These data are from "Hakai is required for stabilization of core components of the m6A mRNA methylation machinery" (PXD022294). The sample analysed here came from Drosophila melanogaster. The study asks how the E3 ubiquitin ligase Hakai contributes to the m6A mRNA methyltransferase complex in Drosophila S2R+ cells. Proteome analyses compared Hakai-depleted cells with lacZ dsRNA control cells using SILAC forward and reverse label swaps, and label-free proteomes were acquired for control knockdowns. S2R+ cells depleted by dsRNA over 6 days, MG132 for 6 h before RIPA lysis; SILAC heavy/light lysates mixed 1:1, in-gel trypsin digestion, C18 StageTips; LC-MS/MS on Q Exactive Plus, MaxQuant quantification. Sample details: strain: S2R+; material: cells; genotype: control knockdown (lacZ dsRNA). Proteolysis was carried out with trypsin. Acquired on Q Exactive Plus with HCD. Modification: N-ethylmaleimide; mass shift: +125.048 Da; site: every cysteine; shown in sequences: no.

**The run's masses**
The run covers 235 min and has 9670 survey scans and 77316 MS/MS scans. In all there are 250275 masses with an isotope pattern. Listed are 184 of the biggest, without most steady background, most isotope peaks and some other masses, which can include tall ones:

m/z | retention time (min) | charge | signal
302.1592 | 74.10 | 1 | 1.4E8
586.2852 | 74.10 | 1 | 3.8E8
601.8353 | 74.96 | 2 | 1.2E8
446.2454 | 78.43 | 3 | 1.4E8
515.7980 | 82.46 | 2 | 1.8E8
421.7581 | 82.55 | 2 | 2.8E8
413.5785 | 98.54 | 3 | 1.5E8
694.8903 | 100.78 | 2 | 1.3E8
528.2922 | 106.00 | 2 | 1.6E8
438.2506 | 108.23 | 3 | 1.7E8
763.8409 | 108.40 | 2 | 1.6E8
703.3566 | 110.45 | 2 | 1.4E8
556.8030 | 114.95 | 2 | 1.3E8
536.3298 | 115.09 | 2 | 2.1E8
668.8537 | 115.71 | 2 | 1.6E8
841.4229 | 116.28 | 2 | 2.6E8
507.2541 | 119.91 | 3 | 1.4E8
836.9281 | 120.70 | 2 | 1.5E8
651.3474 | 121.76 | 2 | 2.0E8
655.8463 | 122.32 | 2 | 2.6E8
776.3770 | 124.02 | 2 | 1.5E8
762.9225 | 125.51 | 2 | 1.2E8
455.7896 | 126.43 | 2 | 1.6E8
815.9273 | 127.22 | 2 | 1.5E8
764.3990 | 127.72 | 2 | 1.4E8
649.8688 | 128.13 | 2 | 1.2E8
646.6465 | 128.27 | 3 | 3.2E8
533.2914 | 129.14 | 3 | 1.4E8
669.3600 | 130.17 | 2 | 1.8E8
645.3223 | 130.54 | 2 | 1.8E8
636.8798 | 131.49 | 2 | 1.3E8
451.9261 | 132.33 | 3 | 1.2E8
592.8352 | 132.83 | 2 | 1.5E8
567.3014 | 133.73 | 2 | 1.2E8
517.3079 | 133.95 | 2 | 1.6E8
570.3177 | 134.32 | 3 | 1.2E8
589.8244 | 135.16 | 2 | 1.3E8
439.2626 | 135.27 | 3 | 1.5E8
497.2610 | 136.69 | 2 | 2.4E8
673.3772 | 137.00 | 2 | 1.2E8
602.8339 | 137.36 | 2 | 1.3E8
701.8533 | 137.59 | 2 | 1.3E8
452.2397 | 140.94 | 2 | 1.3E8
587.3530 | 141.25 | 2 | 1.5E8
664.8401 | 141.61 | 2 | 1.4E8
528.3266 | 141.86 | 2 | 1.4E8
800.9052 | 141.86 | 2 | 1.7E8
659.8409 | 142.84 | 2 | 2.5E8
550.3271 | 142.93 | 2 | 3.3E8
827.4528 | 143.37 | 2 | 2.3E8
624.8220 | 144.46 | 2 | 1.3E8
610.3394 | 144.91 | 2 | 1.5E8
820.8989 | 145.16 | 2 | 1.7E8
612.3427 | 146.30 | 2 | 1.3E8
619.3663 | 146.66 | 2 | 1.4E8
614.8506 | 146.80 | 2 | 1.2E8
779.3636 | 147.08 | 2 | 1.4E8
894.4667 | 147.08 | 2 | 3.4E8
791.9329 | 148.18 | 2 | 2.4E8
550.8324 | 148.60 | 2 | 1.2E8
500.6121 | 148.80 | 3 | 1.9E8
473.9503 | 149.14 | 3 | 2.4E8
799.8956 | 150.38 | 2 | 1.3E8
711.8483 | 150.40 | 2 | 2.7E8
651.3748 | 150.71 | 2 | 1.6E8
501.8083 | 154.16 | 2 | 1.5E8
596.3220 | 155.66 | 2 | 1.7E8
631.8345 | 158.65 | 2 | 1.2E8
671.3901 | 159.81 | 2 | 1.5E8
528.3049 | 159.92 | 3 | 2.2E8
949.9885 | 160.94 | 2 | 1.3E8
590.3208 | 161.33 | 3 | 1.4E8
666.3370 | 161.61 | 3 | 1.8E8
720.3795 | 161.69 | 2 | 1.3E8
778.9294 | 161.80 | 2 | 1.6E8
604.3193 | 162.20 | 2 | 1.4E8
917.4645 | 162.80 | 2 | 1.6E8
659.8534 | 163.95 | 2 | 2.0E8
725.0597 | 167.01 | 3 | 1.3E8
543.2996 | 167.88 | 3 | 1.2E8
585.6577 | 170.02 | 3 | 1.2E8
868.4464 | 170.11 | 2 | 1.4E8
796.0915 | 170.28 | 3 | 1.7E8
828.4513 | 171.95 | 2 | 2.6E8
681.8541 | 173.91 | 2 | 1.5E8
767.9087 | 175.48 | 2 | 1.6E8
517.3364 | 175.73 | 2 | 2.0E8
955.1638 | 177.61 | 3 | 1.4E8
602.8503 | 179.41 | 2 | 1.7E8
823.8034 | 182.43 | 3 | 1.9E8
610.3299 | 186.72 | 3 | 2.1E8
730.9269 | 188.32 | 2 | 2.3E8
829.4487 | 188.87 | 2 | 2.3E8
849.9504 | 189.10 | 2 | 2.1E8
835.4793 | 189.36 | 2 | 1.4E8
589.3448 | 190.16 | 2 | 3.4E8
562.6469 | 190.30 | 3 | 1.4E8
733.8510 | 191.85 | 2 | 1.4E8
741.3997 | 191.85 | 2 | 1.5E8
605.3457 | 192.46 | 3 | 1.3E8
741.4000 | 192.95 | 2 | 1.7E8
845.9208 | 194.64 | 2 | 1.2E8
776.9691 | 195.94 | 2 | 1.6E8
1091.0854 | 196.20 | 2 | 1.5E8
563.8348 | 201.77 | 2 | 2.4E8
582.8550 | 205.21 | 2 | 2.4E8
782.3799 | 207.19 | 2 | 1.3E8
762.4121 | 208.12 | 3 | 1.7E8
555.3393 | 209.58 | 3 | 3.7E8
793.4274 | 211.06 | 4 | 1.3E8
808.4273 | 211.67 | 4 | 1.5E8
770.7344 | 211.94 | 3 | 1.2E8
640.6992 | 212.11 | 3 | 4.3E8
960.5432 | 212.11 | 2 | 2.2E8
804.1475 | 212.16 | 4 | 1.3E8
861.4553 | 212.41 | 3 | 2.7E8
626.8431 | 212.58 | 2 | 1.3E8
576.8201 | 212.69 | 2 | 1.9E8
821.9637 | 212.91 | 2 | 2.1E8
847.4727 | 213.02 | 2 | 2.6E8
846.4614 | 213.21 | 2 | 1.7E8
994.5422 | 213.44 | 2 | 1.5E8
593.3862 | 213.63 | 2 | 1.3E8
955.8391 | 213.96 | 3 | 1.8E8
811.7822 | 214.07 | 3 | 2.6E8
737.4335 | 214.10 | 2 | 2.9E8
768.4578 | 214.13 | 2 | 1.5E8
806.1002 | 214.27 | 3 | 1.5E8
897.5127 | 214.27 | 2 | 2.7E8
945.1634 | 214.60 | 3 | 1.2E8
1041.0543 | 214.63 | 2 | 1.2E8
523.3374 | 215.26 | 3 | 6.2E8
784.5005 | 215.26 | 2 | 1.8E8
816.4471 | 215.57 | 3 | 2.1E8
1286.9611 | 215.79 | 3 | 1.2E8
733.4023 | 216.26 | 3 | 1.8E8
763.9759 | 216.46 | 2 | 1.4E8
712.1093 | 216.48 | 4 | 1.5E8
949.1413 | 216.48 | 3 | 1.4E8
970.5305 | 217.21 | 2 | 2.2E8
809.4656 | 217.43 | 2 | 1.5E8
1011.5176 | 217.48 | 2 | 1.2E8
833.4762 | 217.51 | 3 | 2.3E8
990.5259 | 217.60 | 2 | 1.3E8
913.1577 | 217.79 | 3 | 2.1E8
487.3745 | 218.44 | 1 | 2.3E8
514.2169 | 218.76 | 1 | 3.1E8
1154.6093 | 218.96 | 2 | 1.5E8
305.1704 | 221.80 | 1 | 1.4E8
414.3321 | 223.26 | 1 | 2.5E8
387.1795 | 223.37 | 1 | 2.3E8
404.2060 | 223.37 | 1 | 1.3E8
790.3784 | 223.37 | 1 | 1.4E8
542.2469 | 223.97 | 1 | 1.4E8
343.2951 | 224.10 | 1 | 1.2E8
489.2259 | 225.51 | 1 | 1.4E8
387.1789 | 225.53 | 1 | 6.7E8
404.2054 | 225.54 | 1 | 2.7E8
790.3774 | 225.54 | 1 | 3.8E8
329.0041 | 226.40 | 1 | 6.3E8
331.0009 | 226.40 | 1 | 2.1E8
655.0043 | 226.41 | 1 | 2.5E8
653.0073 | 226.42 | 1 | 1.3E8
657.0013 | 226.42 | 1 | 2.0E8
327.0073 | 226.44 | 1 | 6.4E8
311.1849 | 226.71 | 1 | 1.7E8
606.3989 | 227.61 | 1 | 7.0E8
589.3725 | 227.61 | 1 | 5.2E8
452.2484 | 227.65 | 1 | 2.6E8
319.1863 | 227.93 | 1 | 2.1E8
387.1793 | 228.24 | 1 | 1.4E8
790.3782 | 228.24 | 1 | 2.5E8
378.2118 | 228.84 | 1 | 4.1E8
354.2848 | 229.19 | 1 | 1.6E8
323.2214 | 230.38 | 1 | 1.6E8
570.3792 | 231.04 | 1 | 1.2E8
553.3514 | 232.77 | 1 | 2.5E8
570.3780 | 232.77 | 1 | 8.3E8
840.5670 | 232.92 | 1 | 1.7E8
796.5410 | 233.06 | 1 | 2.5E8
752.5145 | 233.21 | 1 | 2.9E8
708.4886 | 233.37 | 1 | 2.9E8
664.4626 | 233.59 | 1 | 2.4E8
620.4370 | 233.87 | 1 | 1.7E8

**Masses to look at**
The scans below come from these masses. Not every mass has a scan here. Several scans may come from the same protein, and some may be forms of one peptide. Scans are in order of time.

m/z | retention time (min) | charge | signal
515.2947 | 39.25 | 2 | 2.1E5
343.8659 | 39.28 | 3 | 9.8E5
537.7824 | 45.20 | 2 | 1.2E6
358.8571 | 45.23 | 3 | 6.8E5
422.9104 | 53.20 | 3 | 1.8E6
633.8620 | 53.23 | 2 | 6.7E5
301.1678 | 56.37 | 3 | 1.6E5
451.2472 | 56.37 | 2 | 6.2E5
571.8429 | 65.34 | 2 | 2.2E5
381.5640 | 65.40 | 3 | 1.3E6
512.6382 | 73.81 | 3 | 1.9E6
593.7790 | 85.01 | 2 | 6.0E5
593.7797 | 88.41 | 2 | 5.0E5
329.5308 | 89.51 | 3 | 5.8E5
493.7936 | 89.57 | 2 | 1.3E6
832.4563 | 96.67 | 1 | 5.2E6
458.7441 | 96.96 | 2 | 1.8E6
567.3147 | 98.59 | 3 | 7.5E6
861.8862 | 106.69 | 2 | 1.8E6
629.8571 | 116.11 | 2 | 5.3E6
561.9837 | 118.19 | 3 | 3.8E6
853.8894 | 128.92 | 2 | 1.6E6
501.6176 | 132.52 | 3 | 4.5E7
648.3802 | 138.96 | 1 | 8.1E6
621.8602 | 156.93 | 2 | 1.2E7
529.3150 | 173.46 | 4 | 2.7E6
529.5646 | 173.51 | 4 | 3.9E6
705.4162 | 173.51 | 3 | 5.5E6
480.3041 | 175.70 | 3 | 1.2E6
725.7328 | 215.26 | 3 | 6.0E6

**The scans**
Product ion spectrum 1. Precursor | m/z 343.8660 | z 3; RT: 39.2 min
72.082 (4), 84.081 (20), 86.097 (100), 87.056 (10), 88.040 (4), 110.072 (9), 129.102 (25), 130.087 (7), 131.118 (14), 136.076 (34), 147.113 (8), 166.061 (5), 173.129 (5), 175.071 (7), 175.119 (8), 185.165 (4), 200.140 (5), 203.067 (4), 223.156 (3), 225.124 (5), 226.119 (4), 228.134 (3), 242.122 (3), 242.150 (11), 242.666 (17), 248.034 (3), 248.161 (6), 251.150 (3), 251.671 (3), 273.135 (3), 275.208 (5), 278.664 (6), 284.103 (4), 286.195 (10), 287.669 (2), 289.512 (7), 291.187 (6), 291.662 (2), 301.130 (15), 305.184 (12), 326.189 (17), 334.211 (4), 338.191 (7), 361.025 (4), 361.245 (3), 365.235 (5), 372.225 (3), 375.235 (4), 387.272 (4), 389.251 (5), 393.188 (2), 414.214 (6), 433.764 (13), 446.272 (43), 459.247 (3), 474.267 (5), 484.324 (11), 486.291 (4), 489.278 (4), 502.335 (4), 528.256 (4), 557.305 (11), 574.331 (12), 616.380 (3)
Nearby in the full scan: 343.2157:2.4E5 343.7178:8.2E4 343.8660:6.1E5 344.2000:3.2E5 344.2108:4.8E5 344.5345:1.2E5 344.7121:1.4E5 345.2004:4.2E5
Marked peaks:
mz,ion
147.113,y1
275.208,y2
389.251,y3
502.335,y4
251.671,y4 2+
616.380,y5
365.235,y6 2+
433.764,y7 2+
289.512,y7 3+
301.130,b2
414.214,b3
528.256,b4
129.102,y1-H2O
130.087,y1-NH3
372.225,y3-NH3
484.324,y4-H2O
273.135,a2
338.191,prec-NH3 3+
200.140,internal-IN-CO
223.156,internal-HI-CO
228.134,internal-IN
251.150,internal-HI
84.081,immonium K-NH3
86.097,immonium L/I
87.056,immonium N
110.072,immonium H
136.076,immonium Y
Peptide call: YHINLNKK 0.99

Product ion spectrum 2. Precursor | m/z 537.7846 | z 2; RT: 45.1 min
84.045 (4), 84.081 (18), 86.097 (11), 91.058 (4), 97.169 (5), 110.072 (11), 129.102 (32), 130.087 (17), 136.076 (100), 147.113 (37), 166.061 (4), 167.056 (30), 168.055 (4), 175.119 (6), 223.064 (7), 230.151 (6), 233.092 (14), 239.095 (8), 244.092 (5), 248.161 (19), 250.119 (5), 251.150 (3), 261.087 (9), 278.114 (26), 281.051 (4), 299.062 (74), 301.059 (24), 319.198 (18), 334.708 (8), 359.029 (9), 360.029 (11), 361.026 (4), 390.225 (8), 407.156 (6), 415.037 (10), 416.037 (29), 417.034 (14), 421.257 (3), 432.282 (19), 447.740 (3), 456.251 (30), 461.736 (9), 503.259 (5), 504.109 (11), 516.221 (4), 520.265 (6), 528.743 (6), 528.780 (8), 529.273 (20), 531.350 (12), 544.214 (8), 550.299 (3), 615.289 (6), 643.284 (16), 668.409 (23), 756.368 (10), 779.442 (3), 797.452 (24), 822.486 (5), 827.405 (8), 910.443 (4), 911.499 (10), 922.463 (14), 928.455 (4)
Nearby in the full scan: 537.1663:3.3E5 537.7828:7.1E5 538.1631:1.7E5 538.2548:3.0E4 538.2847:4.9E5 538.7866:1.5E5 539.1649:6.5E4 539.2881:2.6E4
Marked peaks:
mz,ion
147.113,y1
248.161,y2
319.198,y3
432.282,y4
531.350,y5
668.409,y6
334.708,y6 2+
797.452,y7
911.499,y8
456.251,y8 2+
278.114,b2
407.156,b3
544.214,b4
643.284,b5
756.368,b6
827.405,b7
928.455,b8
129.102,y1-H2O
130.087,y1-NH3
230.151,y2-H2O
779.442,y7-H2O
390.225,y7-H2O 2+
447.740,y8-NH3 2+
261.087,b2-NH3
910.443,b8-H2O
250.119,a2
516.221,a4
615.289,a5
528.780,prec-H2O 2+
529.273,prec-NH3 2+
244.092,internal-NE
421.257,internal-HVLA
84.045,immonium E-H2O
84.081,immonium K-NH3
86.097,immonium L/I
110.072,immonium H
136.076,immonium Y
Peptide call: YNEHVLATK 0.99

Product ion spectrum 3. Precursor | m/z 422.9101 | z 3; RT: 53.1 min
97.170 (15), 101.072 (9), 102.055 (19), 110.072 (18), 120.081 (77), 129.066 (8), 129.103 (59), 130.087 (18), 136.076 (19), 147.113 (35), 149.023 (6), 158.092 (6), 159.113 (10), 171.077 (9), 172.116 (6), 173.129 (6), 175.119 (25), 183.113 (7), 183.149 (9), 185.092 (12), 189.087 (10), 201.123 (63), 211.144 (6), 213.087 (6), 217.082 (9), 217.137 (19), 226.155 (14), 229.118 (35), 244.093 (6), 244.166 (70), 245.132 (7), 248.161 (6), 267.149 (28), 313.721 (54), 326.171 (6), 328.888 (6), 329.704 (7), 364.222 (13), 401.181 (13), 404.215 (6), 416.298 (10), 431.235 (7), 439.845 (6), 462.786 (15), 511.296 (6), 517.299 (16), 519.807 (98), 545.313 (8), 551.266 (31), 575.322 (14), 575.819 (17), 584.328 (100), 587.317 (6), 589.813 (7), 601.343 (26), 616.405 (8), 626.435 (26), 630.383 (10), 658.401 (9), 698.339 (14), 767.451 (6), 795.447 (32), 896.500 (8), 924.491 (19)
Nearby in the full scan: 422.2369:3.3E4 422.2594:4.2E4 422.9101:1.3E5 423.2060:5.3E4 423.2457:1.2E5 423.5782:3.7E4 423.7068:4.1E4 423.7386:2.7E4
Marked peaks:
mz,ion
147.113,y1
244.166,y2
462.786,y9 2+
519.807,y10 2+
584.328,y11 2+
229.118,b2
129.103,y1-H2O
130.087,y1-NH3
226.155,y2-H2O
511.296,y10-NH3 2+
575.322,y11-H2O 2+
575.819,y11-NH3 2+
201.123,a2
102.055,immonium E
Peptide call: VENSIRPVGAPK 0.90

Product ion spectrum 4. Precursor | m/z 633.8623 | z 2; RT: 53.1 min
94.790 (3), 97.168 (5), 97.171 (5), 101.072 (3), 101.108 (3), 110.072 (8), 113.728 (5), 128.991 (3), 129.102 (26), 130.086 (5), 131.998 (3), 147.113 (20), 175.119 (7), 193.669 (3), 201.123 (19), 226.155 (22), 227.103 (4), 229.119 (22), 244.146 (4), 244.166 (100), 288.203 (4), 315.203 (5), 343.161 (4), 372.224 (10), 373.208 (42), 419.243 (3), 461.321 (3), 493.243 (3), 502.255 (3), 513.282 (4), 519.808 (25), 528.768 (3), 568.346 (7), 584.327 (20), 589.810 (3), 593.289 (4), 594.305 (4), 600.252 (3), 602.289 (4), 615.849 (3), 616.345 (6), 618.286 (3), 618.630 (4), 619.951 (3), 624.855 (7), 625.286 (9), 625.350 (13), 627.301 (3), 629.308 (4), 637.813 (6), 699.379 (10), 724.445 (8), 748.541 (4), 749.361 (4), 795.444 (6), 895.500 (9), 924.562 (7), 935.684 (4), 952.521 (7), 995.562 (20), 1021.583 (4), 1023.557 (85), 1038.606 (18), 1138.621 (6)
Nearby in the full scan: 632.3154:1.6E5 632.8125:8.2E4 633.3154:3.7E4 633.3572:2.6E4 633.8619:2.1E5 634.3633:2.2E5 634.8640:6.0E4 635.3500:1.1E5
The same neutral mass as scan 3, at another charge and at about the same time. Recurring here: scan 3's b2, y1, y2, y10 2+ and y11 2+.
Marked peaks:
mz,ion
147.113,y1
244.166,y2
315.203,y3
372.224,y4
568.346,y6
724.445,y7
924.562,y9
1038.606,y10
519.808,y10 2+
584.327,y11 2+
229.119,b2
343.161,b3
699.379,b6
895.500,b8
952.521,b9
1023.557,b10
129.102,y1-H2O
130.086,y1-NH3
226.155,y2-H2O
1021.583,y10-NH3
201.123,a2
995.562,a10
624.855,prec-H2O 2+
625.350,prec-NH3 2+
101.108,immonium K
Peptide call: VENSIRPVGAPK 0.99

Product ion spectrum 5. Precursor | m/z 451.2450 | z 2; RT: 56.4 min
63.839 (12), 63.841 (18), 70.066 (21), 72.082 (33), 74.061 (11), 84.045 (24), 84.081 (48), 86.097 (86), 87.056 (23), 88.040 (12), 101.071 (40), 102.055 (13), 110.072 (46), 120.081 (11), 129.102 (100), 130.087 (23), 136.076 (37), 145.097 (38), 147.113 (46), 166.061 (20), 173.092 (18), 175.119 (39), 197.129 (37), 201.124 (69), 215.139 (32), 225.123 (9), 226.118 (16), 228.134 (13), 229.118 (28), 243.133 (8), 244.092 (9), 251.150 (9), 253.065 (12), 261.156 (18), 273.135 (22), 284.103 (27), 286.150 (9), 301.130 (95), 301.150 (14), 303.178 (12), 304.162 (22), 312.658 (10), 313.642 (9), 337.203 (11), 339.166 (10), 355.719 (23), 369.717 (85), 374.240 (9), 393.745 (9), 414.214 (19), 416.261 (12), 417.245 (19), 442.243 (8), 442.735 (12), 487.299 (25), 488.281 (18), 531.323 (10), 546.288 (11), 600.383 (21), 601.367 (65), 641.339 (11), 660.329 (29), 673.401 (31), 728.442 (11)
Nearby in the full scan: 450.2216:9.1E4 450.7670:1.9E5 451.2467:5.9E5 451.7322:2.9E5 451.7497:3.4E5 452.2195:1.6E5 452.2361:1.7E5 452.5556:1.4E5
Compared with scan 1, this peptide measures about 128.10 Da lighter. The peaks in common include that scan's b2, b3 and y1. Shifted by that mass, divided by the ion's charge: scan 1's y3 to 261.156 (y2 here), y4 to 374.240 (y3 here), y5 to 488.281 (y4 here), y7 2+ to 369.717 (y6 2+ here).
Marked peaks:
mz,ion
147.113,y1
261.156,y2
374.240,y3
488.281,y4
601.367,y5
369.717,y6 2+
301.130,b2
414.214,b3
641.339,b5
129.102,y1-H2O
130.087,y1-NH3
312.658,b5-NH3 2+
273.135,a2
442.243,prec-H2O 2+
442.735,prec-NH3 2+
84.081,immonium K-NH3
86.097,immonium L/I
87.056,immonium N
110.072,immonium H
136.076,immonium Y
Peptide call: YHINLNK 0.90

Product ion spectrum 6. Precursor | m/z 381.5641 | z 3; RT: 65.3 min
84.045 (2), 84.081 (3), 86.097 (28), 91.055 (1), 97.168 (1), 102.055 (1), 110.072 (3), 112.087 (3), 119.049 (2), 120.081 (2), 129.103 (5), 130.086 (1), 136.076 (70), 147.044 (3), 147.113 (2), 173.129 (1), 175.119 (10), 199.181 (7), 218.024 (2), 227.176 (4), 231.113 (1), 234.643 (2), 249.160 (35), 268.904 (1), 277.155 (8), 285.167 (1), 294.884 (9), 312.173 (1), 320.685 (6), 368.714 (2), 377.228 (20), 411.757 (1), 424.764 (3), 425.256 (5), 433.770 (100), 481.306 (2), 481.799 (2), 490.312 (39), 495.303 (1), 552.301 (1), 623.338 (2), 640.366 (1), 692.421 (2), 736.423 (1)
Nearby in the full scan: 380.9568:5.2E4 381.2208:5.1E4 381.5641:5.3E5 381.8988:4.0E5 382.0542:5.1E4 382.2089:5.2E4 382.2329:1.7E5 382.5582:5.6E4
Marked peaks:
mz,ion
175.119,y1
234.643,y3 2+
285.167,y4 2+
640.366,y5
320.685,y5 2+
377.228,y6 2+
433.770,y7 2+
490.312,y8 2+
277.155,b2
552.301,y4-NH3
623.338,y5-NH3
312.173,y5-NH3 2+
736.423,y6-NH3
368.714,y6-NH3 2+
424.764,y7-H2O 2+
425.256,y7-NH3 2+
481.306,y8-H2O 2+
481.799,y8-NH3 2+
249.160,a2
199.181,internal-LL-CO
227.176,internal-LL
86.097,immonium L/I
110.072,immonium H
112.087,immonium R-NH3
136.076,immonium Y
Peptide call: YLLLATHRR 0.99

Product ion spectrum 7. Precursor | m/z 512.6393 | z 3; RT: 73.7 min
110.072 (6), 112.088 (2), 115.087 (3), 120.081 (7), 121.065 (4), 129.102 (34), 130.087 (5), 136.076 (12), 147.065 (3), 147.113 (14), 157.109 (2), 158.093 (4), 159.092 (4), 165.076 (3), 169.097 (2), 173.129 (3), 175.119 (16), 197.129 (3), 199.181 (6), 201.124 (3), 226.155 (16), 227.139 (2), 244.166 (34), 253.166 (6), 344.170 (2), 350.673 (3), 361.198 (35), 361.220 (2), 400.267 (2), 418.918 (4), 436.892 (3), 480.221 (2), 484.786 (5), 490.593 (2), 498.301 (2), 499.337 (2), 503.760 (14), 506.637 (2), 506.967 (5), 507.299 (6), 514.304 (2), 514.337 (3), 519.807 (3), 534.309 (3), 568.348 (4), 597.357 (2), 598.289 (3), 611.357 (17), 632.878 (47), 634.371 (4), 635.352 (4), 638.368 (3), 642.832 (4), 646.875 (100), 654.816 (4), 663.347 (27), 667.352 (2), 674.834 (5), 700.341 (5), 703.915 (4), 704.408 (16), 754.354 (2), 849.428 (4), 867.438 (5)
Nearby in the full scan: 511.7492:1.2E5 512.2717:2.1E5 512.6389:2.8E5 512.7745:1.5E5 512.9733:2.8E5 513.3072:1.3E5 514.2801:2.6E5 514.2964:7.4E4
Relative to scan 4, this peptide measures about 269.19 Da heavier. The peaks in common include that scan's y1, y2, y6 and y10 2+. Moved by the same mass: that scan's b2 to 498.301 (b4 here).
Marked peaks:
mz,ion
147.113,y1
244.166,y2
568.348,y6
519.807,y10 2+
498.301,b4
484.786,b8 2+
611.357,b11 2+
646.875,b12 2+
129.102,y1-H2O
130.087,y1-NH3
226.155,y2-H2O
227.139,y2-NH3
253.166,b2-NH3
638.368,b12-NH3 2+
506.637,prec-H2O 3+
506.967,prec-NH3 3+
112.088,immonium R-NH3
507.299,prec-NH3 3+ 13C
Peptide call: LRVENSIRPVGAPK 0.90

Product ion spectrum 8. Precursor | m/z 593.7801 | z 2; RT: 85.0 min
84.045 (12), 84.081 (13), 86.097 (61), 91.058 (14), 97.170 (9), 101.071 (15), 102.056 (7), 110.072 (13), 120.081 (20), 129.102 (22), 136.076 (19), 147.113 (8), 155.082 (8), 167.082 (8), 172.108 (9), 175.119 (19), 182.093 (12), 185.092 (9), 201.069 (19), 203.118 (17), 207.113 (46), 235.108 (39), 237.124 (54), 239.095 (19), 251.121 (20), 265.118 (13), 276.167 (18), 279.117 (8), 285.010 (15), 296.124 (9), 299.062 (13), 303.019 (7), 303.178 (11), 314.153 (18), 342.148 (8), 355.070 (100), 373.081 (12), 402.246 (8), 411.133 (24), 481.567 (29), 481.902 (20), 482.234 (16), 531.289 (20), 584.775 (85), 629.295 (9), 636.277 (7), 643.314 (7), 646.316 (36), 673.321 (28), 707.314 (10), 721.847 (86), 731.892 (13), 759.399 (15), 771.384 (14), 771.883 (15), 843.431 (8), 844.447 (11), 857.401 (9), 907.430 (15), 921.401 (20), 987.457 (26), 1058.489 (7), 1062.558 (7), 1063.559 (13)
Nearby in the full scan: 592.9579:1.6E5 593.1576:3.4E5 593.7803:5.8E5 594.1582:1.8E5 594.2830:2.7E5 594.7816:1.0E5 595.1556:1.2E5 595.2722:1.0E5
Marked peaks:
mz,ion
175.119,y1
303.178,y2
402.246,y3
531.289,y4
646.316,y5
759.399,y6
987.457,y7
1058.489,y8
629.295,y5-NH3
182.093,b2-H2O
411.133,b3-NH3
101.071,a1
172.108,a2
584.775,prec-H2O 2+
84.045,immonium E-H2O
86.097,immonium L/I
102.056,immonium E
Peptide call: QACLDEVQR 0.99

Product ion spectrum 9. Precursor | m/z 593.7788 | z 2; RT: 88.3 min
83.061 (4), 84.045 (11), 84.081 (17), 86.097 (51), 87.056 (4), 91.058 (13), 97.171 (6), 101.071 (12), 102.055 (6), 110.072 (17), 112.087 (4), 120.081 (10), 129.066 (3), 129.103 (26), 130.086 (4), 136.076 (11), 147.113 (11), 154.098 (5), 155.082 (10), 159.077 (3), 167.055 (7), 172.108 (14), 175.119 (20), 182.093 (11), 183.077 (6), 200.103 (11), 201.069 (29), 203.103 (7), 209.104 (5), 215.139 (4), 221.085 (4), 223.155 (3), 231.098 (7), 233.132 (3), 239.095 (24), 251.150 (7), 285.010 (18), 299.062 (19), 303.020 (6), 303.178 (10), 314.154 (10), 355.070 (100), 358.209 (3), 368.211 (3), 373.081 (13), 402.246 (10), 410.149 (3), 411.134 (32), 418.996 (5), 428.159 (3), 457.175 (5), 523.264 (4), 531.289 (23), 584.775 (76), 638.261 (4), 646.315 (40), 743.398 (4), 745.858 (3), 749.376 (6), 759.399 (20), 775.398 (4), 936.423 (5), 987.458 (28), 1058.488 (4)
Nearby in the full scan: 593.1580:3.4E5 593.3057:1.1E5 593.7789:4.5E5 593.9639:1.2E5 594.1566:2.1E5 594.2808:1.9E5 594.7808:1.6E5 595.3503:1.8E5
The same precursor as scan 8, but 3 min later. The peaks in common include scan 8's y1, y2, y3, y4, y5, y6, y7 and y8.
Marked peaks:
mz,ion
175.119,y1
303.178,y2
402.246,y3
531.289,y4
646.315,y5
759.399,y6
987.458,y7
1058.488,y8
200.103,b2
428.159,b3
182.093,b2-H2O
183.077,b2-NH3
410.149,b3-H2O
411.134,b3-NH3
638.261,b5-H2O
101.071,a1
172.108,a2
584.775,prec-H2O 2+
457.175,internal-CLD
84.045,immonium E-H2O
86.097,immonium L/I
102.055,immonium E
112.087,immonium R-NH3
Peptide call: QACLDEVQR 0.99

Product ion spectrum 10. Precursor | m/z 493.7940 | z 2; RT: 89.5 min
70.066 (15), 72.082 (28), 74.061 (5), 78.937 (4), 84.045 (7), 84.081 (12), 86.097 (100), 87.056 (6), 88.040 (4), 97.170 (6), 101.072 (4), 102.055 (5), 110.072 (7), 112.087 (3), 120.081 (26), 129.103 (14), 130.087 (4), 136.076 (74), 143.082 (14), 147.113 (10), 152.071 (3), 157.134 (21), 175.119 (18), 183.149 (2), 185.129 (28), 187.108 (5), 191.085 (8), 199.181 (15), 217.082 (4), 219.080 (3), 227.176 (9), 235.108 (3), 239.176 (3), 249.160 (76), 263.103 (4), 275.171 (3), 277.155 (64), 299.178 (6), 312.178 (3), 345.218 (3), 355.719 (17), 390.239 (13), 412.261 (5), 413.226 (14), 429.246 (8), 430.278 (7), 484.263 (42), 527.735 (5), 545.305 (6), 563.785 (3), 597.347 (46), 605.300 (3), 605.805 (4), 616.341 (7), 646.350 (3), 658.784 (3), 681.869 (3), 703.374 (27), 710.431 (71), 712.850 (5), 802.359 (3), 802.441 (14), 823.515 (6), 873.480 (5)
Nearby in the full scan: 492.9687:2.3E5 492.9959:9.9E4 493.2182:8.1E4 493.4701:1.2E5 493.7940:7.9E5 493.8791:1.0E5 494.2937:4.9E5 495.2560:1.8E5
Against scan 6, this peptide measures about 156.10 Da lighter. Recurring here: that scan's b2 and y1. Moved by the same mass, divided by the ion's charge: that scan's y5 to 484.263 (y4 here), y6 2+ to 299.178 (y5 2+ here), y7 2+ to 355.719 (y6 2+ here), y8 2+ to 412.261 (y7 2+ here).
Marked peaks:
mz,ion
175.119,y1
312.178,y2
413.226,y3
484.263,y4
597.347,y5
299.178,y5 2+
710.431,y6
355.719,y6 2+
823.515,y7
412.261,y7 2+
277.155,b2
390.239,b3
249.160,a2
157.134,internal-LA-CO
185.129,internal-LA
199.181,internal-LL-CO
227.176,internal-LL
74.061,immonium T
86.097,immonium L/I
110.072,immonium H
112.087,immonium R-NH3
136.076,immonium Y
Peptide call: YLLLATHR 0.99

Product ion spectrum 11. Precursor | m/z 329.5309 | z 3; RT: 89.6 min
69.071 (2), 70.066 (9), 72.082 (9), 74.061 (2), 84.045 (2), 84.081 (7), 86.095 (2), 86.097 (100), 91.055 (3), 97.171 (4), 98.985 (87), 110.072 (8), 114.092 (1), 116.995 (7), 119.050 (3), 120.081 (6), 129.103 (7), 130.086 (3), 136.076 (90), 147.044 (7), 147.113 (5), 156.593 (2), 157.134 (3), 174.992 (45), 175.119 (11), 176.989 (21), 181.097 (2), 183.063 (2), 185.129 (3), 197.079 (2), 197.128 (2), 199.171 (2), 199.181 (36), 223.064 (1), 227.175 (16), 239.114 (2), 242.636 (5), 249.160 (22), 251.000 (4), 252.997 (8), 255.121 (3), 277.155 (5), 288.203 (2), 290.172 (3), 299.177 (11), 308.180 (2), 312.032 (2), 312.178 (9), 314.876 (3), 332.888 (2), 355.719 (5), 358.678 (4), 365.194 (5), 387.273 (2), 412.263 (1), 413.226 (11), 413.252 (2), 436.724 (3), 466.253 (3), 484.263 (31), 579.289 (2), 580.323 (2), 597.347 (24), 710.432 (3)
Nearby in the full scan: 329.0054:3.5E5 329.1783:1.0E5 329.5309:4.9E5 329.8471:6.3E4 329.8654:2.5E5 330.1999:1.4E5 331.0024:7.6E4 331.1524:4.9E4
The same neutral mass as scan 10, at another charge and at about the same time. Recurring here: that scan's y2, y3, y4, y5, y5 2+, y6, y6 2+ and y7 2+.
Marked peaks:
mz,ion
175.119,y1
312.178,y2
156.593,y2 2+
413.226,y3
484.263,y4
242.636,y4 2+
597.347,y5
299.177,y5 2+
710.432,y6
355.719,y6 2+
412.263,y7 2+
277.155,b2
466.253,y4-H2O
580.323,y5-NH3
290.172,y5-H2O 2+
249.160,a2
157.134,internal-LA-CO
185.129,internal-LA
199.181,internal-LL-CO
227.175,internal-LL
239.114,internal-TH
74.061,immonium T
86.097,immonium L/I
110.072,immonium H
136.076,immonium Y
Peptide call: YLLLATHR 0.99

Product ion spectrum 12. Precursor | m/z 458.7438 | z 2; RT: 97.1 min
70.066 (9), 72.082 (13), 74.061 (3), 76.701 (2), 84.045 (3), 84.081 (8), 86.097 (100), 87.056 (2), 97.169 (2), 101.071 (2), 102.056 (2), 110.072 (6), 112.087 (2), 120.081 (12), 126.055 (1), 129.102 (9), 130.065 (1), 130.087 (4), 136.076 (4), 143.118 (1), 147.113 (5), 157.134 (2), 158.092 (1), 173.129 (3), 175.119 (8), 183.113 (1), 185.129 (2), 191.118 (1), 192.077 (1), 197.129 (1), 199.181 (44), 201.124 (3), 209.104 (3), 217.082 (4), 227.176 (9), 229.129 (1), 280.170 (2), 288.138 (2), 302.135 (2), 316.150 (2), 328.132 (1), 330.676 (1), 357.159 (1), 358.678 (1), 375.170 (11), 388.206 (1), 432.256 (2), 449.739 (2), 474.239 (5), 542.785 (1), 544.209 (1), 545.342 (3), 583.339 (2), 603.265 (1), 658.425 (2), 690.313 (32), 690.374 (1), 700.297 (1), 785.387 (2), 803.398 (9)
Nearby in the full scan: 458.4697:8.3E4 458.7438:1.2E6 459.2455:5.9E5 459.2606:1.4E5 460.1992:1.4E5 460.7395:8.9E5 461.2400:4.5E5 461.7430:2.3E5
Marked peaks:
mz,ion
147.113,y1
375.170,y2
474.239,y3
690.313,y5
803.398,y6
227.176,b2
129.102,y1-H2O
130.087,y1-NH3
357.159,y2-H2O
785.387,y6-H2O
199.181,a2
449.739,prec-H2O 2+
173.129,internal-LS-CO
183.113,internal-LS-H2O
201.124,internal-LS
217.082,internal-SE
316.150,internal-SEV
328.132,internal-VC
544.209,internal-SEVC
72.082,immonium V
84.045,immonium E-H2O
84.081,immonium K-NH3
86.097,immonium L/I
102.056,immonium E
Peptide call: LLSEVCK 0.95

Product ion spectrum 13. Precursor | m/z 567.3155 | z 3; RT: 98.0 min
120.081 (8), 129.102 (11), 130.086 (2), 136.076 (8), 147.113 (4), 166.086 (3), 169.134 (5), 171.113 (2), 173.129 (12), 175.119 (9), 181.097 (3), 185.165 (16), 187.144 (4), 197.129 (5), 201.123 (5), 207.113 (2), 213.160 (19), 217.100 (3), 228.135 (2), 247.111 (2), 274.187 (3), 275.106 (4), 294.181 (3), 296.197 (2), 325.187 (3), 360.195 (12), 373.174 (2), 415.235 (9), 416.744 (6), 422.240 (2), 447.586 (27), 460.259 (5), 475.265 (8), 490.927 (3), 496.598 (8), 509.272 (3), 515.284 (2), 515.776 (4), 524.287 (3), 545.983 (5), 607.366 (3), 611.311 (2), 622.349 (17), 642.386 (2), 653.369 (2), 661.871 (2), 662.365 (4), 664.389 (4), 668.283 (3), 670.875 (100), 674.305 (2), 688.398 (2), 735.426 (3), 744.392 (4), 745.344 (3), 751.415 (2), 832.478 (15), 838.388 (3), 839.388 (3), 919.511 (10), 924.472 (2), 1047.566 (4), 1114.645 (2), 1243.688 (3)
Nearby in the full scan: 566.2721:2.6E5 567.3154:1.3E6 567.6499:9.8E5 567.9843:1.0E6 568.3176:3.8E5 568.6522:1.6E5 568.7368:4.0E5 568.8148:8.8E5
Marked peaks:
mz,ion
175.119,y1
274.187,y2
607.366,y5
664.389,y6
735.426,y7
832.478,y8
416.744,y8 2+
919.511,y9
460.259,y9 2+
1047.566,y10
524.287,y10 2+
1243.688,y12
622.349,y12 2+
670.875,y13 2+
447.586,y13 3+
744.392,y14 2+
496.598,y14 3+
213.160,b2
360.195,b3
653.369,b6
515.284,y10-H2O 2+
515.776,y10-NH3 2+
661.871,y13-H2O 2+
662.365,y13-NH3 2+
296.197,b3-CH4SO
185.165,a2
545.983,prec-CH4SO 3+
169.134,internal-PV-CO
197.129,internal-PV
228.135,internal-VQ
247.111,internal-VM(+15.99)
294.181,internal-PPV
325.187,internal-PVQ
422.240,internal-PPVQ
509.272,internal-PPVQS
Peptide call: LVM(+15.99)PPVQSPAGPHVVR 0.99

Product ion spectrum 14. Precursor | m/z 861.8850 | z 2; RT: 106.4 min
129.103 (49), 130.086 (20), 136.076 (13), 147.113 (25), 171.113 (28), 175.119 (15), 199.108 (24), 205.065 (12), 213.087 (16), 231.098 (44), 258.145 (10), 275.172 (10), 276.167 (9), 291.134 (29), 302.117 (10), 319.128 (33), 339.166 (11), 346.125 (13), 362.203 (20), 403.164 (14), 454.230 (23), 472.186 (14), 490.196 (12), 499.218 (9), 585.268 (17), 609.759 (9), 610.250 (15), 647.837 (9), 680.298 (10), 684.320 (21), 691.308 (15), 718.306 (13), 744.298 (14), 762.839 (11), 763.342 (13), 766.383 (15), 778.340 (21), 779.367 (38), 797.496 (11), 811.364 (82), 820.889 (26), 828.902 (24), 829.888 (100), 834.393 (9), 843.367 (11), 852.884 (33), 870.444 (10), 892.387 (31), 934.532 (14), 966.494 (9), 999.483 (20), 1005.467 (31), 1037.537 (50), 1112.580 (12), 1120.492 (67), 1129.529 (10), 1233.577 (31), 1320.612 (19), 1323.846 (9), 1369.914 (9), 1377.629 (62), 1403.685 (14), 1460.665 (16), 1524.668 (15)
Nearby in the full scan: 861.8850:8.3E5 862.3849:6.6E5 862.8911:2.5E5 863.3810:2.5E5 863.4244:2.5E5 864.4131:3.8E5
Marked peaks:
mz,ion
147.113,y1
275.172,y2
362.203,y3
691.308,y5
778.340,y6
892.387,y7
1005.467,y8
1120.492,y9
1233.577,y10
1320.612,y11
1377.629,y12
1524.668,y13
762.839,y13 2+
811.364,y14 2+
199.108,b2
403.164,b4
490.196,b5
718.306,b7
129.103,y1-H2O
130.086,y1-NH3
258.145,y2-NH3
1460.665,y13-CH4SO
779.367,y14-CH4SO 2+
339.166,b4-CH4SO
472.186,b5-H2O
585.268,b6-H2O
171.113,a2
829.888,prec-CH4SO 2+
852.884,prec-H2O 2+
205.065,internal-M(+15.99)G
302.117,internal-PM(+15.99)G
763.342,y13 2+ 13C
Peptide call: TPM(+15.99)GSIDLNSCTSQK 0.99

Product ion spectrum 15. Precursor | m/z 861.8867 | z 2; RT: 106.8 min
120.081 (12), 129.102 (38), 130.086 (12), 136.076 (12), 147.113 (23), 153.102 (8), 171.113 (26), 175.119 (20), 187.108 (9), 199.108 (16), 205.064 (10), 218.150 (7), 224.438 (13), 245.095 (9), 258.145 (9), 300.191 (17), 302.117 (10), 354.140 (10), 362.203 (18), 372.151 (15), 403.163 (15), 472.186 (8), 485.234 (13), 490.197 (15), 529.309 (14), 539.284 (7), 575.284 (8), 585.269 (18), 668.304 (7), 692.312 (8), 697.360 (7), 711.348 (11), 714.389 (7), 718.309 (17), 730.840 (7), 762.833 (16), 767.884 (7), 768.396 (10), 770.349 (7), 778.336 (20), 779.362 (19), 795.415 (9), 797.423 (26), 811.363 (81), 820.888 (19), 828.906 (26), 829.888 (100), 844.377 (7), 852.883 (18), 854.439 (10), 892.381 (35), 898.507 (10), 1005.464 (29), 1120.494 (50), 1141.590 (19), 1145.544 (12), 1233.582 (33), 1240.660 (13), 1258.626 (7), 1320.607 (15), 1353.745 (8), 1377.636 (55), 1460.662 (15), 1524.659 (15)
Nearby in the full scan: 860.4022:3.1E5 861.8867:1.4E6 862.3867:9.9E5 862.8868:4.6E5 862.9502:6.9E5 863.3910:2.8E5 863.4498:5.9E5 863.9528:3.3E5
Same precursor as scan 14 and at about the same time. Shared peaks include scan 14's y8, y9, y10, y11, y12, y13, y13 2+ and y14 2+.
Marked peaks:
mz,ion
147.113,y1
362.203,y3
778.336,y6
892.381,y7
1005.464,y8
1120.494,y9
1233.582,y10
1320.607,y11
1377.636,y12
1524.659,y13
762.833,y13 2+
811.363,y14 2+
199.108,b2
403.163,b4
490.197,b5
718.309,b7
129.102,y1-H2O
130.086,y1-NH3
258.145,y2-NH3
1460.662,y13-CH4SO
730.840,y13-CH4SO 2+
779.362,y14-CH4SO 2+
472.186,b5-H2O
539.284,b6-CH4SO
585.269,b6-H2O
171.113,a2
829.888,prec-CH4SO 2+
852.883,prec-H2O 2+
205.064,internal-M(+15.99)G
245.095,internal-PM(+15.99)
302.117,internal-PM(+15.99)G
Peptide call: TPM(+15.99)GSIDLNSCTSQK 0.99

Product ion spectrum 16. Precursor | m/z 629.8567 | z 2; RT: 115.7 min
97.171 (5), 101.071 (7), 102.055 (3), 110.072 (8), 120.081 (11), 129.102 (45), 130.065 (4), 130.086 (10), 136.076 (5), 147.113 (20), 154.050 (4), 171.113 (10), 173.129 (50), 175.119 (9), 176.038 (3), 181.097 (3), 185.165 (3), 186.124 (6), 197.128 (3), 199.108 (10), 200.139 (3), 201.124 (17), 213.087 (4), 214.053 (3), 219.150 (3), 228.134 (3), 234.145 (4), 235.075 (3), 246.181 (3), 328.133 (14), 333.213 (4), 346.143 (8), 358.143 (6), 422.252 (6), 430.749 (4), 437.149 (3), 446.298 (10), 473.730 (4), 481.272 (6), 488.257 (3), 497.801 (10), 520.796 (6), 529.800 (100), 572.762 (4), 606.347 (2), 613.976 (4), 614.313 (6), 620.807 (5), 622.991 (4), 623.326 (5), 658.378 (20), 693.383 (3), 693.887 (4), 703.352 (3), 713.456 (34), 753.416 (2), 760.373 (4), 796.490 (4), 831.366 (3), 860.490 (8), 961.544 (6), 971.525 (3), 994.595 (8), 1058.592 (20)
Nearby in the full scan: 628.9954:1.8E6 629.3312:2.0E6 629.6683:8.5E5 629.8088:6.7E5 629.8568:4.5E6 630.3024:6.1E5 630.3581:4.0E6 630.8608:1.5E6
Marked peaks:
mz,ion
147.113,y1
246.181,y2
333.213,y3
446.298,y4
713.456,y7
860.490,y8
430.749,y8 2+
961.544,y9
481.272,y9 2+
1058.592,y10
529.800,y10 2+
201.124,b2
129.102,y1-H2O
130.086,y1-NH3
796.490,y8-CH4SO
994.595,y10-CH4SO
497.801,y10-CH4SO 2+
520.796,y10-H2O 2+
173.129,a2
171.113,internal-GL
181.097,internal-PT-H2O
197.128,internal-VP
199.108,internal-PT
328.133,internal-PTM(+15.99)-H2O
346.143,internal-PTM(+15.99)
Peptide call: TVPTM(+15.99)PGLLSVK 0.99

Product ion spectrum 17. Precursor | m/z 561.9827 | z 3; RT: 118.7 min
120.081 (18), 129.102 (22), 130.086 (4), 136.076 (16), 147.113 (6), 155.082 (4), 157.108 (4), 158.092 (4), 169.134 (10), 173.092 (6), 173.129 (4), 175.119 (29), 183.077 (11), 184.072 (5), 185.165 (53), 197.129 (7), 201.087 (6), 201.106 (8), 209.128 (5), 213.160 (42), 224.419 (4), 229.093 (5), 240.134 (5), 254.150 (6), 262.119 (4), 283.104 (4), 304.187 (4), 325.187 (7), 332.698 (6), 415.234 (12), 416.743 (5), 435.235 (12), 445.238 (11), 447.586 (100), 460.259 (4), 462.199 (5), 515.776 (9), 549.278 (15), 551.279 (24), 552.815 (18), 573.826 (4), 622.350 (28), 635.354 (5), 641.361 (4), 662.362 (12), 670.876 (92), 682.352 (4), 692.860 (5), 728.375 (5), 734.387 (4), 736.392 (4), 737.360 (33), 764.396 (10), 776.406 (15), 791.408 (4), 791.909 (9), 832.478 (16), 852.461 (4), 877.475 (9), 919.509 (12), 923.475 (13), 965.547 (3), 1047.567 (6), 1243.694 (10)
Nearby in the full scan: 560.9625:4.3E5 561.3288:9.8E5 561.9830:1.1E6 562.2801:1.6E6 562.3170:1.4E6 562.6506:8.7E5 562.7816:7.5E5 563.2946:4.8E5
Relative to scan 13, this peptide measures about 16.00 Da lighter. Recurring here: that scan's y8 2+, y9, y9 2+, y10, y12, y12 2+, y13 2+ and y13 3+. Shifted by that mass, divided by the ion's charge: scan 13's y14 2+ to 736.392.
Marked peaks:
mz,ion
175.119,y1
304.187,y5 2+
332.698,y6 2+
832.478,y8
416.743,y8 2+
919.509,y9
460.259,y9 2+
1047.567,y10
573.826,y11 2+
1243.694,y12
622.350,y12 2+
670.876,y13 2+
447.586,y13 3+
736.392,y14 2+
213.160,b2
852.461,b8
157.108,y1-H2O
158.092,y1-NH3
515.776,y10-NH3 2+
662.362,y13-NH3 2+
185.165,a2
155.082,internal-GP
169.134,internal-PV-CO
197.129,internal-PV
325.187,internal-PVQ
Peptide call: LVMPPVQSPAGPHVVR 0.99

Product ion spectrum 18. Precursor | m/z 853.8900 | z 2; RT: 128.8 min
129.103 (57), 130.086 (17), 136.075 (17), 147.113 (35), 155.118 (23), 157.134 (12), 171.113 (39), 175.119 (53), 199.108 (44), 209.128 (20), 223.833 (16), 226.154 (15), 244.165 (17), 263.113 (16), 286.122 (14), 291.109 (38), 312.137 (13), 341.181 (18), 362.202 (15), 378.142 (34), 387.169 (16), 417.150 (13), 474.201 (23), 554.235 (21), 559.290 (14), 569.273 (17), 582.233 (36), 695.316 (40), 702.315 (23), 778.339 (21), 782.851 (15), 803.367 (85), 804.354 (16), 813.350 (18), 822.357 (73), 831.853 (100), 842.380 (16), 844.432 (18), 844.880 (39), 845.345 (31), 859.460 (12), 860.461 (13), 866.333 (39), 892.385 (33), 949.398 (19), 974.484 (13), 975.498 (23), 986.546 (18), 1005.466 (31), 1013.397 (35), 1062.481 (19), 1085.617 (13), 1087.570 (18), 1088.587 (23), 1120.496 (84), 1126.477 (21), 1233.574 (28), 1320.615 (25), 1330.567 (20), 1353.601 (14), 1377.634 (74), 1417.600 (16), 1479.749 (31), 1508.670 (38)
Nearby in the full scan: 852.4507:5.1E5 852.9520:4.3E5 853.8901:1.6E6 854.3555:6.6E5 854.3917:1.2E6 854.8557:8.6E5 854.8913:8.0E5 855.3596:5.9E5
Against scan 14, the neutral mass is about 15.99 Da lighter. The peaks in common include scan 14's y3, y6, y7, y8, y9, y10, y11 and y12. Shifted by that mass, divided by the ion's charge: that scan's b4 to 387.169, b5 to 474.201, b7 to 702.315, y13 to 1508.670, y14 2+ to 803.367.
Marked peaks:
mz,ion
147.113,y1
362.202,y3
778.339,y6
892.385,y7
1005.466,y8
1120.496,y9
1233.574,y10
1320.615,y11
1377.634,y12
1508.670,y13
803.367,y14 2+
199.108,b2
387.169,b4
474.201,b5
702.315,b7
129.103,y1-H2O
130.086,y1-NH3
312.137,b3-H2O
569.273,b6-H2O
171.113,a2
844.880,prec-H2O 2+
286.122,internal-PMG
Peptide call: TPMGSIDLNSCTSQK 0.99

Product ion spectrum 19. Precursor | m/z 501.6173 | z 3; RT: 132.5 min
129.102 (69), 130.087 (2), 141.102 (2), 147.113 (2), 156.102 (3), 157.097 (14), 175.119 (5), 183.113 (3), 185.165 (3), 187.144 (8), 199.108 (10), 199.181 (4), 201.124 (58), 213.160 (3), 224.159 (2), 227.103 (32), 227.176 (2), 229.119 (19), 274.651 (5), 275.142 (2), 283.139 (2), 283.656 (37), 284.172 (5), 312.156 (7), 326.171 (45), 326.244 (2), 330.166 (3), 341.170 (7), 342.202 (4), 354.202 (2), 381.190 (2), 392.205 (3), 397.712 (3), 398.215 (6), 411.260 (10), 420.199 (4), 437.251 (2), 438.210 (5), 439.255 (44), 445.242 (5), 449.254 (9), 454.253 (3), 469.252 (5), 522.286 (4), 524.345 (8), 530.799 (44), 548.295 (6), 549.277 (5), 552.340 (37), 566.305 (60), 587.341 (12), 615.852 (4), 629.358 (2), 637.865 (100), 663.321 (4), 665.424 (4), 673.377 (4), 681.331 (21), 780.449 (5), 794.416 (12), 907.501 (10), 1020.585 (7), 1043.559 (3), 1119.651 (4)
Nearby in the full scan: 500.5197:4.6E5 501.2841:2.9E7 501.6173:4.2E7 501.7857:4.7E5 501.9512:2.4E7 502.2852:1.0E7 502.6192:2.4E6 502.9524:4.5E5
Marked peaks:
mz,ion
147.113,y1
284.172,y2
398.215,y3
469.252,y4
566.305,y5
283.656,y5 2+
681.331,y6
341.170,y6 2+
794.416,y7
397.712,y7 2+
907.501,y8
454.253,y8 2+
1020.585,y9
1119.651,y10
673.377,y12 2+
449.254,y12 3+
157.097,b2
130.087,y1-NH3
381.190,y3-NH3
549.277,y5-NH3
275.142,y5-NH3 2+
663.321,y6-H2O
615.852,y11-H2O 2+
129.102,a2
283.139,internal-PAN
326.171,internal-VPE
326.244,internal-VII
342.202,internal-EVI
420.199,internal-PANH
439.255,internal-PEVI
552.340,internal-PEVII
665.424,internal-PEVIII
Peptide call: GVPEVIIIDPANHK picked at isotope +1 0.90

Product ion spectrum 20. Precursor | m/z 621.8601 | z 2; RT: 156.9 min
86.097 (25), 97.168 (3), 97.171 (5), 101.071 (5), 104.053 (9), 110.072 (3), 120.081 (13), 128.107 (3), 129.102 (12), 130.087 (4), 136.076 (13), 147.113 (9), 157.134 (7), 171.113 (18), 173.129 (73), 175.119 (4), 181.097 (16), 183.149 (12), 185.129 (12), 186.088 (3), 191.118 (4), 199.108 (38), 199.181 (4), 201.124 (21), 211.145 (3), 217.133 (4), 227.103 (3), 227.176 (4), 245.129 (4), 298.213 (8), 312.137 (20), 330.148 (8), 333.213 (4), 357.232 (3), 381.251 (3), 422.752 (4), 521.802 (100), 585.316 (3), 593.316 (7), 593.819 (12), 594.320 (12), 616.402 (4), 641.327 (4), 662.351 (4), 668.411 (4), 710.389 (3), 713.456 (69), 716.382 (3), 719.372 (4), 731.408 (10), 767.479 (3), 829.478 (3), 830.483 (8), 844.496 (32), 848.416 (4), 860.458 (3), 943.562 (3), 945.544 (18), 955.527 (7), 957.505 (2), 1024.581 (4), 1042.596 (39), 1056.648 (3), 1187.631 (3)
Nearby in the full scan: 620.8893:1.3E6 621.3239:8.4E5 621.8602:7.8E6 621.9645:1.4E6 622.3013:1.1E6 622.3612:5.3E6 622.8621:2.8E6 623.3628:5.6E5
Relative to scan 16, the neutral mass is about 15.99 Da lighter. Recurring here: scan 16's b2, y1, y3 and y7. Moved by the same mass, divided by the ion's charge: that scan's y8 to 844.496, y8 2+ to 422.752, y9 to 945.544, y10 to 1042.596, y10 2+ to 521.802.
Marked peaks:
mz,ion
147.113,y1
333.213,y3
616.402,y6
713.456,y7
357.232,y7 2+
844.496,y8
422.752,y8 2+
945.544,y9
1042.596,y10
521.802,y10 2+
201.124,b2
129.102,y1-H2O
130.087,y1-NH3
1024.581,y10-H2O
173.129,a2
171.113,internal-GL
181.097,internal-PT-H2O
199.108,internal-PT
199.181,internal-LL-CO
227.176,internal-LL
312.137,internal-PTM-H2O
330.148,internal-PTM
381.251,internal-PGLL
86.097,immonium L/I
104.053,immonium M
Peptide call: TVPTMPGLLSVK 0.99

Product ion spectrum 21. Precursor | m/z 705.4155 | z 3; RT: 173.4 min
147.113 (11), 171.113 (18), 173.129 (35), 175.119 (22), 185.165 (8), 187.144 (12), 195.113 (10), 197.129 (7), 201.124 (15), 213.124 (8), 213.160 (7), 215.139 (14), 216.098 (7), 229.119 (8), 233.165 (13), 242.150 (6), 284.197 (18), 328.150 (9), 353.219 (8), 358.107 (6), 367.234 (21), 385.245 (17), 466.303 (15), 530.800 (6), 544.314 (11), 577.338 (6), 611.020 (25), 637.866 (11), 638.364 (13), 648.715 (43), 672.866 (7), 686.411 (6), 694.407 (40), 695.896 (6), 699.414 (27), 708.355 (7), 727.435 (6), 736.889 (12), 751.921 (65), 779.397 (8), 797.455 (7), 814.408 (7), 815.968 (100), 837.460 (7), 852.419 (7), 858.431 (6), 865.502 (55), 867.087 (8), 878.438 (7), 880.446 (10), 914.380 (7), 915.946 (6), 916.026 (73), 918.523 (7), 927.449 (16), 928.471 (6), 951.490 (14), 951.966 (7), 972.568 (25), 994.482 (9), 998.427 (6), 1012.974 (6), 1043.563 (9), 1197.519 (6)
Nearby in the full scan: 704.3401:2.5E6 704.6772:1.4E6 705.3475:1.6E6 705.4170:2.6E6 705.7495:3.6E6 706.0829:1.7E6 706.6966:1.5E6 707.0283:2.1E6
Marked peaks:
mz,ion
175.119,y1
530.800,y8 2+
637.866,y10 2+
694.407,y11 2+
751.921,y12 2+
815.968,y13 2+
865.502,y14 2+
916.026,y15 2+
611.020,y15 3+
972.568,y16 2+
648.715,y16 3+
686.411,y17 3+
171.113,b2
284.197,b3
385.245,b4
727.435,b7
1043.563,y8-NH3
367.234,b4-H2O
466.303,b5-H2O
699.414,prec-H2O 3+
173.129,internal-TV-CO
187.144,internal-LT-CO
197.129,internal-LT-H2O
201.124,internal-TV
215.139,internal-LT
229.119,internal-DI
638.364,y10 2+ 13C
Peptide call: GLLTVKDITIPLRQEYVR 0.99

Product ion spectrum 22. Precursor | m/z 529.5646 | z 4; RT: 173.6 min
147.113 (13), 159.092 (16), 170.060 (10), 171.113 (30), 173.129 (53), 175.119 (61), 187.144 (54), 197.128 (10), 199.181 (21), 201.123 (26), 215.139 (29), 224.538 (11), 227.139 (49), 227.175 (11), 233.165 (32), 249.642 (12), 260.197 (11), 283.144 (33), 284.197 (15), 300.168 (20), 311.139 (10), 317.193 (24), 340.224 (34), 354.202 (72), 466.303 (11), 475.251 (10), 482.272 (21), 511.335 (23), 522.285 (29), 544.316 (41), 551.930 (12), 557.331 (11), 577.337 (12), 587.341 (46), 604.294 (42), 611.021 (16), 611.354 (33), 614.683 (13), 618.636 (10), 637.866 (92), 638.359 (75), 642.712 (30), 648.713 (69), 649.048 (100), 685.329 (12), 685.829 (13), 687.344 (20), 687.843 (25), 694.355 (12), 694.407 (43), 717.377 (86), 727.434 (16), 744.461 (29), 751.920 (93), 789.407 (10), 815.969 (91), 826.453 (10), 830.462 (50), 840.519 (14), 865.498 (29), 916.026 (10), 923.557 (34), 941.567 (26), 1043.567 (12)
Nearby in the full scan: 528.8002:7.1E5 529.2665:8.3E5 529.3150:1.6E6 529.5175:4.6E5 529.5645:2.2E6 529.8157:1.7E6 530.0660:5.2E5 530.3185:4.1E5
Marked peaks:
mz,ion
175.119,y1
694.355,y5
482.272,y7 2+
354.202,y8 3+
587.341,y9 2+
637.866,y10 2+
694.407,y11 2+
751.920,y12 2+
815.969,y13 2+
544.316,y13 3+
865.498,y14 2+
577.337,y14 3+
916.026,y15 2+
611.021,y15 3+
648.713,y16 3+
171.113,b2
284.197,b3
727.434,b7
840.519,b8
941.567,b9
1043.567,y8-NH3
522.285,y8-NH3 2+
466.303,b5-H2O
923.557,b9-H2O
173.129,internal-TV-CO
187.144,internal-LT-CO
197.128,internal-LT-H2O
199.181,internal-LL-CO
201.123,internal-TV
215.139,internal-LT
227.175,internal-LL
611.354,y15 3+ 13C
649.048,y16 3+ 13C
Peptide call: GLLTVKDITIPLRQEYVR picked at isotope +1 0.99

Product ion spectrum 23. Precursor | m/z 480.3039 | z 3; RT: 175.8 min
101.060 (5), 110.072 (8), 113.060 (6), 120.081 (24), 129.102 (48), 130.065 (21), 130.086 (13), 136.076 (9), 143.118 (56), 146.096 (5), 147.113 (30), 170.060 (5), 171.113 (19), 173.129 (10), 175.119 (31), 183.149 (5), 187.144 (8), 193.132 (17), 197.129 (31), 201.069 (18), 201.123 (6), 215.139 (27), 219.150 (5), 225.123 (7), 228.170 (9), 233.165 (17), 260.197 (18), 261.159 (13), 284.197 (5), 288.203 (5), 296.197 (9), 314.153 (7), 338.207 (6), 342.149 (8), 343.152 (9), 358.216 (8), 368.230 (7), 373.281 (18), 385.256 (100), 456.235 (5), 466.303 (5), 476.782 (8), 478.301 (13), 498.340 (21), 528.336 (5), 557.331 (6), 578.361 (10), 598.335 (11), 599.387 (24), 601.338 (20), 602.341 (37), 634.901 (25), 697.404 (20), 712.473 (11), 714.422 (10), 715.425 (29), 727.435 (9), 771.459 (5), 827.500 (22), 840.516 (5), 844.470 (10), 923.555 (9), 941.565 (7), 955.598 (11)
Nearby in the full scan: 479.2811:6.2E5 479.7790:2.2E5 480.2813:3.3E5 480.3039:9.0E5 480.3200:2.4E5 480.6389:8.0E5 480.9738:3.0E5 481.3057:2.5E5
Relative to scan 21, this peptide measures about 675.33 Da lighter. Shared peaks include that scan's b2, b3, b7 and y1. Shifted by that mass, divided by the ion's charge: that scan's y8 2+ to 193.132 (y3 2+ here), y13 2+ to 478.301 (y8 2+ here), y15 2+ to 578.361 (y10 2+ here), y16 2+ to 634.901 (y11 2+ here).
Marked peaks:
mz,ion
175.119,y1
288.203,y2
385.256,y3
193.132,y3 2+
498.340,y4
599.387,y5
712.473,y6
827.500,y7
955.598,y8
478.301,y8 2+
578.361,y10 2+
634.901,y11 2+
171.113,b2
284.197,b3
727.435,b7
840.516,b8
941.565,b9
368.230,y3-NH3
466.303,b5-H2O
923.555,b9-H2O
143.118,a2
173.129,internal-TV-CO
187.144,internal-LT-CO
197.129,internal-LT-H2O
201.123,internal-TV
215.139,internal-LT
228.170,internal-VK
Peptide call: GLLTVKDITIPLR 0.99

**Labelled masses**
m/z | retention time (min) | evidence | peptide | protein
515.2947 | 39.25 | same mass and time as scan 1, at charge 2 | YHINLNKK | scra
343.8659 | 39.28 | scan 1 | YHINLNKK | scra
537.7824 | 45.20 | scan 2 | YNEHVLATK | scra
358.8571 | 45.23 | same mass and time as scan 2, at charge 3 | YNEHVLATK | scra
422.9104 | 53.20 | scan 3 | VENSIRPVGAPK | scra
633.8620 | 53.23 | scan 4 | VENSIRPVGAPK | scra
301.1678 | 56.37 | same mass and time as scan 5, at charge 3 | YHINLNK | scra
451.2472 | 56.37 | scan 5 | YHINLNK | scra
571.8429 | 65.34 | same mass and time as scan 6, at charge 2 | YLLLATHRR | scra
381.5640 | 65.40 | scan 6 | YLLLATHRR | scra
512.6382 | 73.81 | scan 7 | LRVENSIRPVGAPK | scra
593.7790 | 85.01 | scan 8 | QACLDEVQR | scra
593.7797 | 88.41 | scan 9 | QACLDEVQR | scra
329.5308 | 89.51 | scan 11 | YLLLATHR | scra
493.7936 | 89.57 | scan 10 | YLLLATHR | scra
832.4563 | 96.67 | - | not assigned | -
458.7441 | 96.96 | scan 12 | LLSEVCK | scra
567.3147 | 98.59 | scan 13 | LVM(+15.99)PPVQSPAGPHVVR | scra
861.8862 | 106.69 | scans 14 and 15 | TPM(+15.99)GSIDLNSCTSQK | scra
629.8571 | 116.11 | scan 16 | TVPTM(+15.99)PGLLSVK | scra
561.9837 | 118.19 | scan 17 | LVMPPVQSPAGPHVVR | scra
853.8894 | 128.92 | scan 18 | TPMGSIDLNSCTSQK | scra
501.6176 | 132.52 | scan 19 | GVPEVIIIDPANHK picked at isotope +1 | cher
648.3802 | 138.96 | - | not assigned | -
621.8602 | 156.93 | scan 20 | TVPTMPGLLSVK | scra
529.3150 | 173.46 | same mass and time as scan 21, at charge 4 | GLLTVKDITIPLRQEYVR | scra
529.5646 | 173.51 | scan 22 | GLLTVKDITIPLRQEYVR picked at isotope +1 | scra
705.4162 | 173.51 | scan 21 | GLLTVKDITIPLRQEYVR | scra
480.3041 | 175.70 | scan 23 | GLLTVKDITIPLR | scra
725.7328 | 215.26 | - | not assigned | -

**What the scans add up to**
- Scans 1, 2, 3, 4, 5, 6, 7, 8, 9, 10, 11, 12, 13, 14, 15, 16, 17, 18, 20, 21, 22 and 23: 14 peptides of Anillin (scra, Q9V4P1). These scans cover residues 857-863, 896-927, 930-947, 965-985, 1021-1028, 1043-1058 and 1150-1164 of its 1239 residues.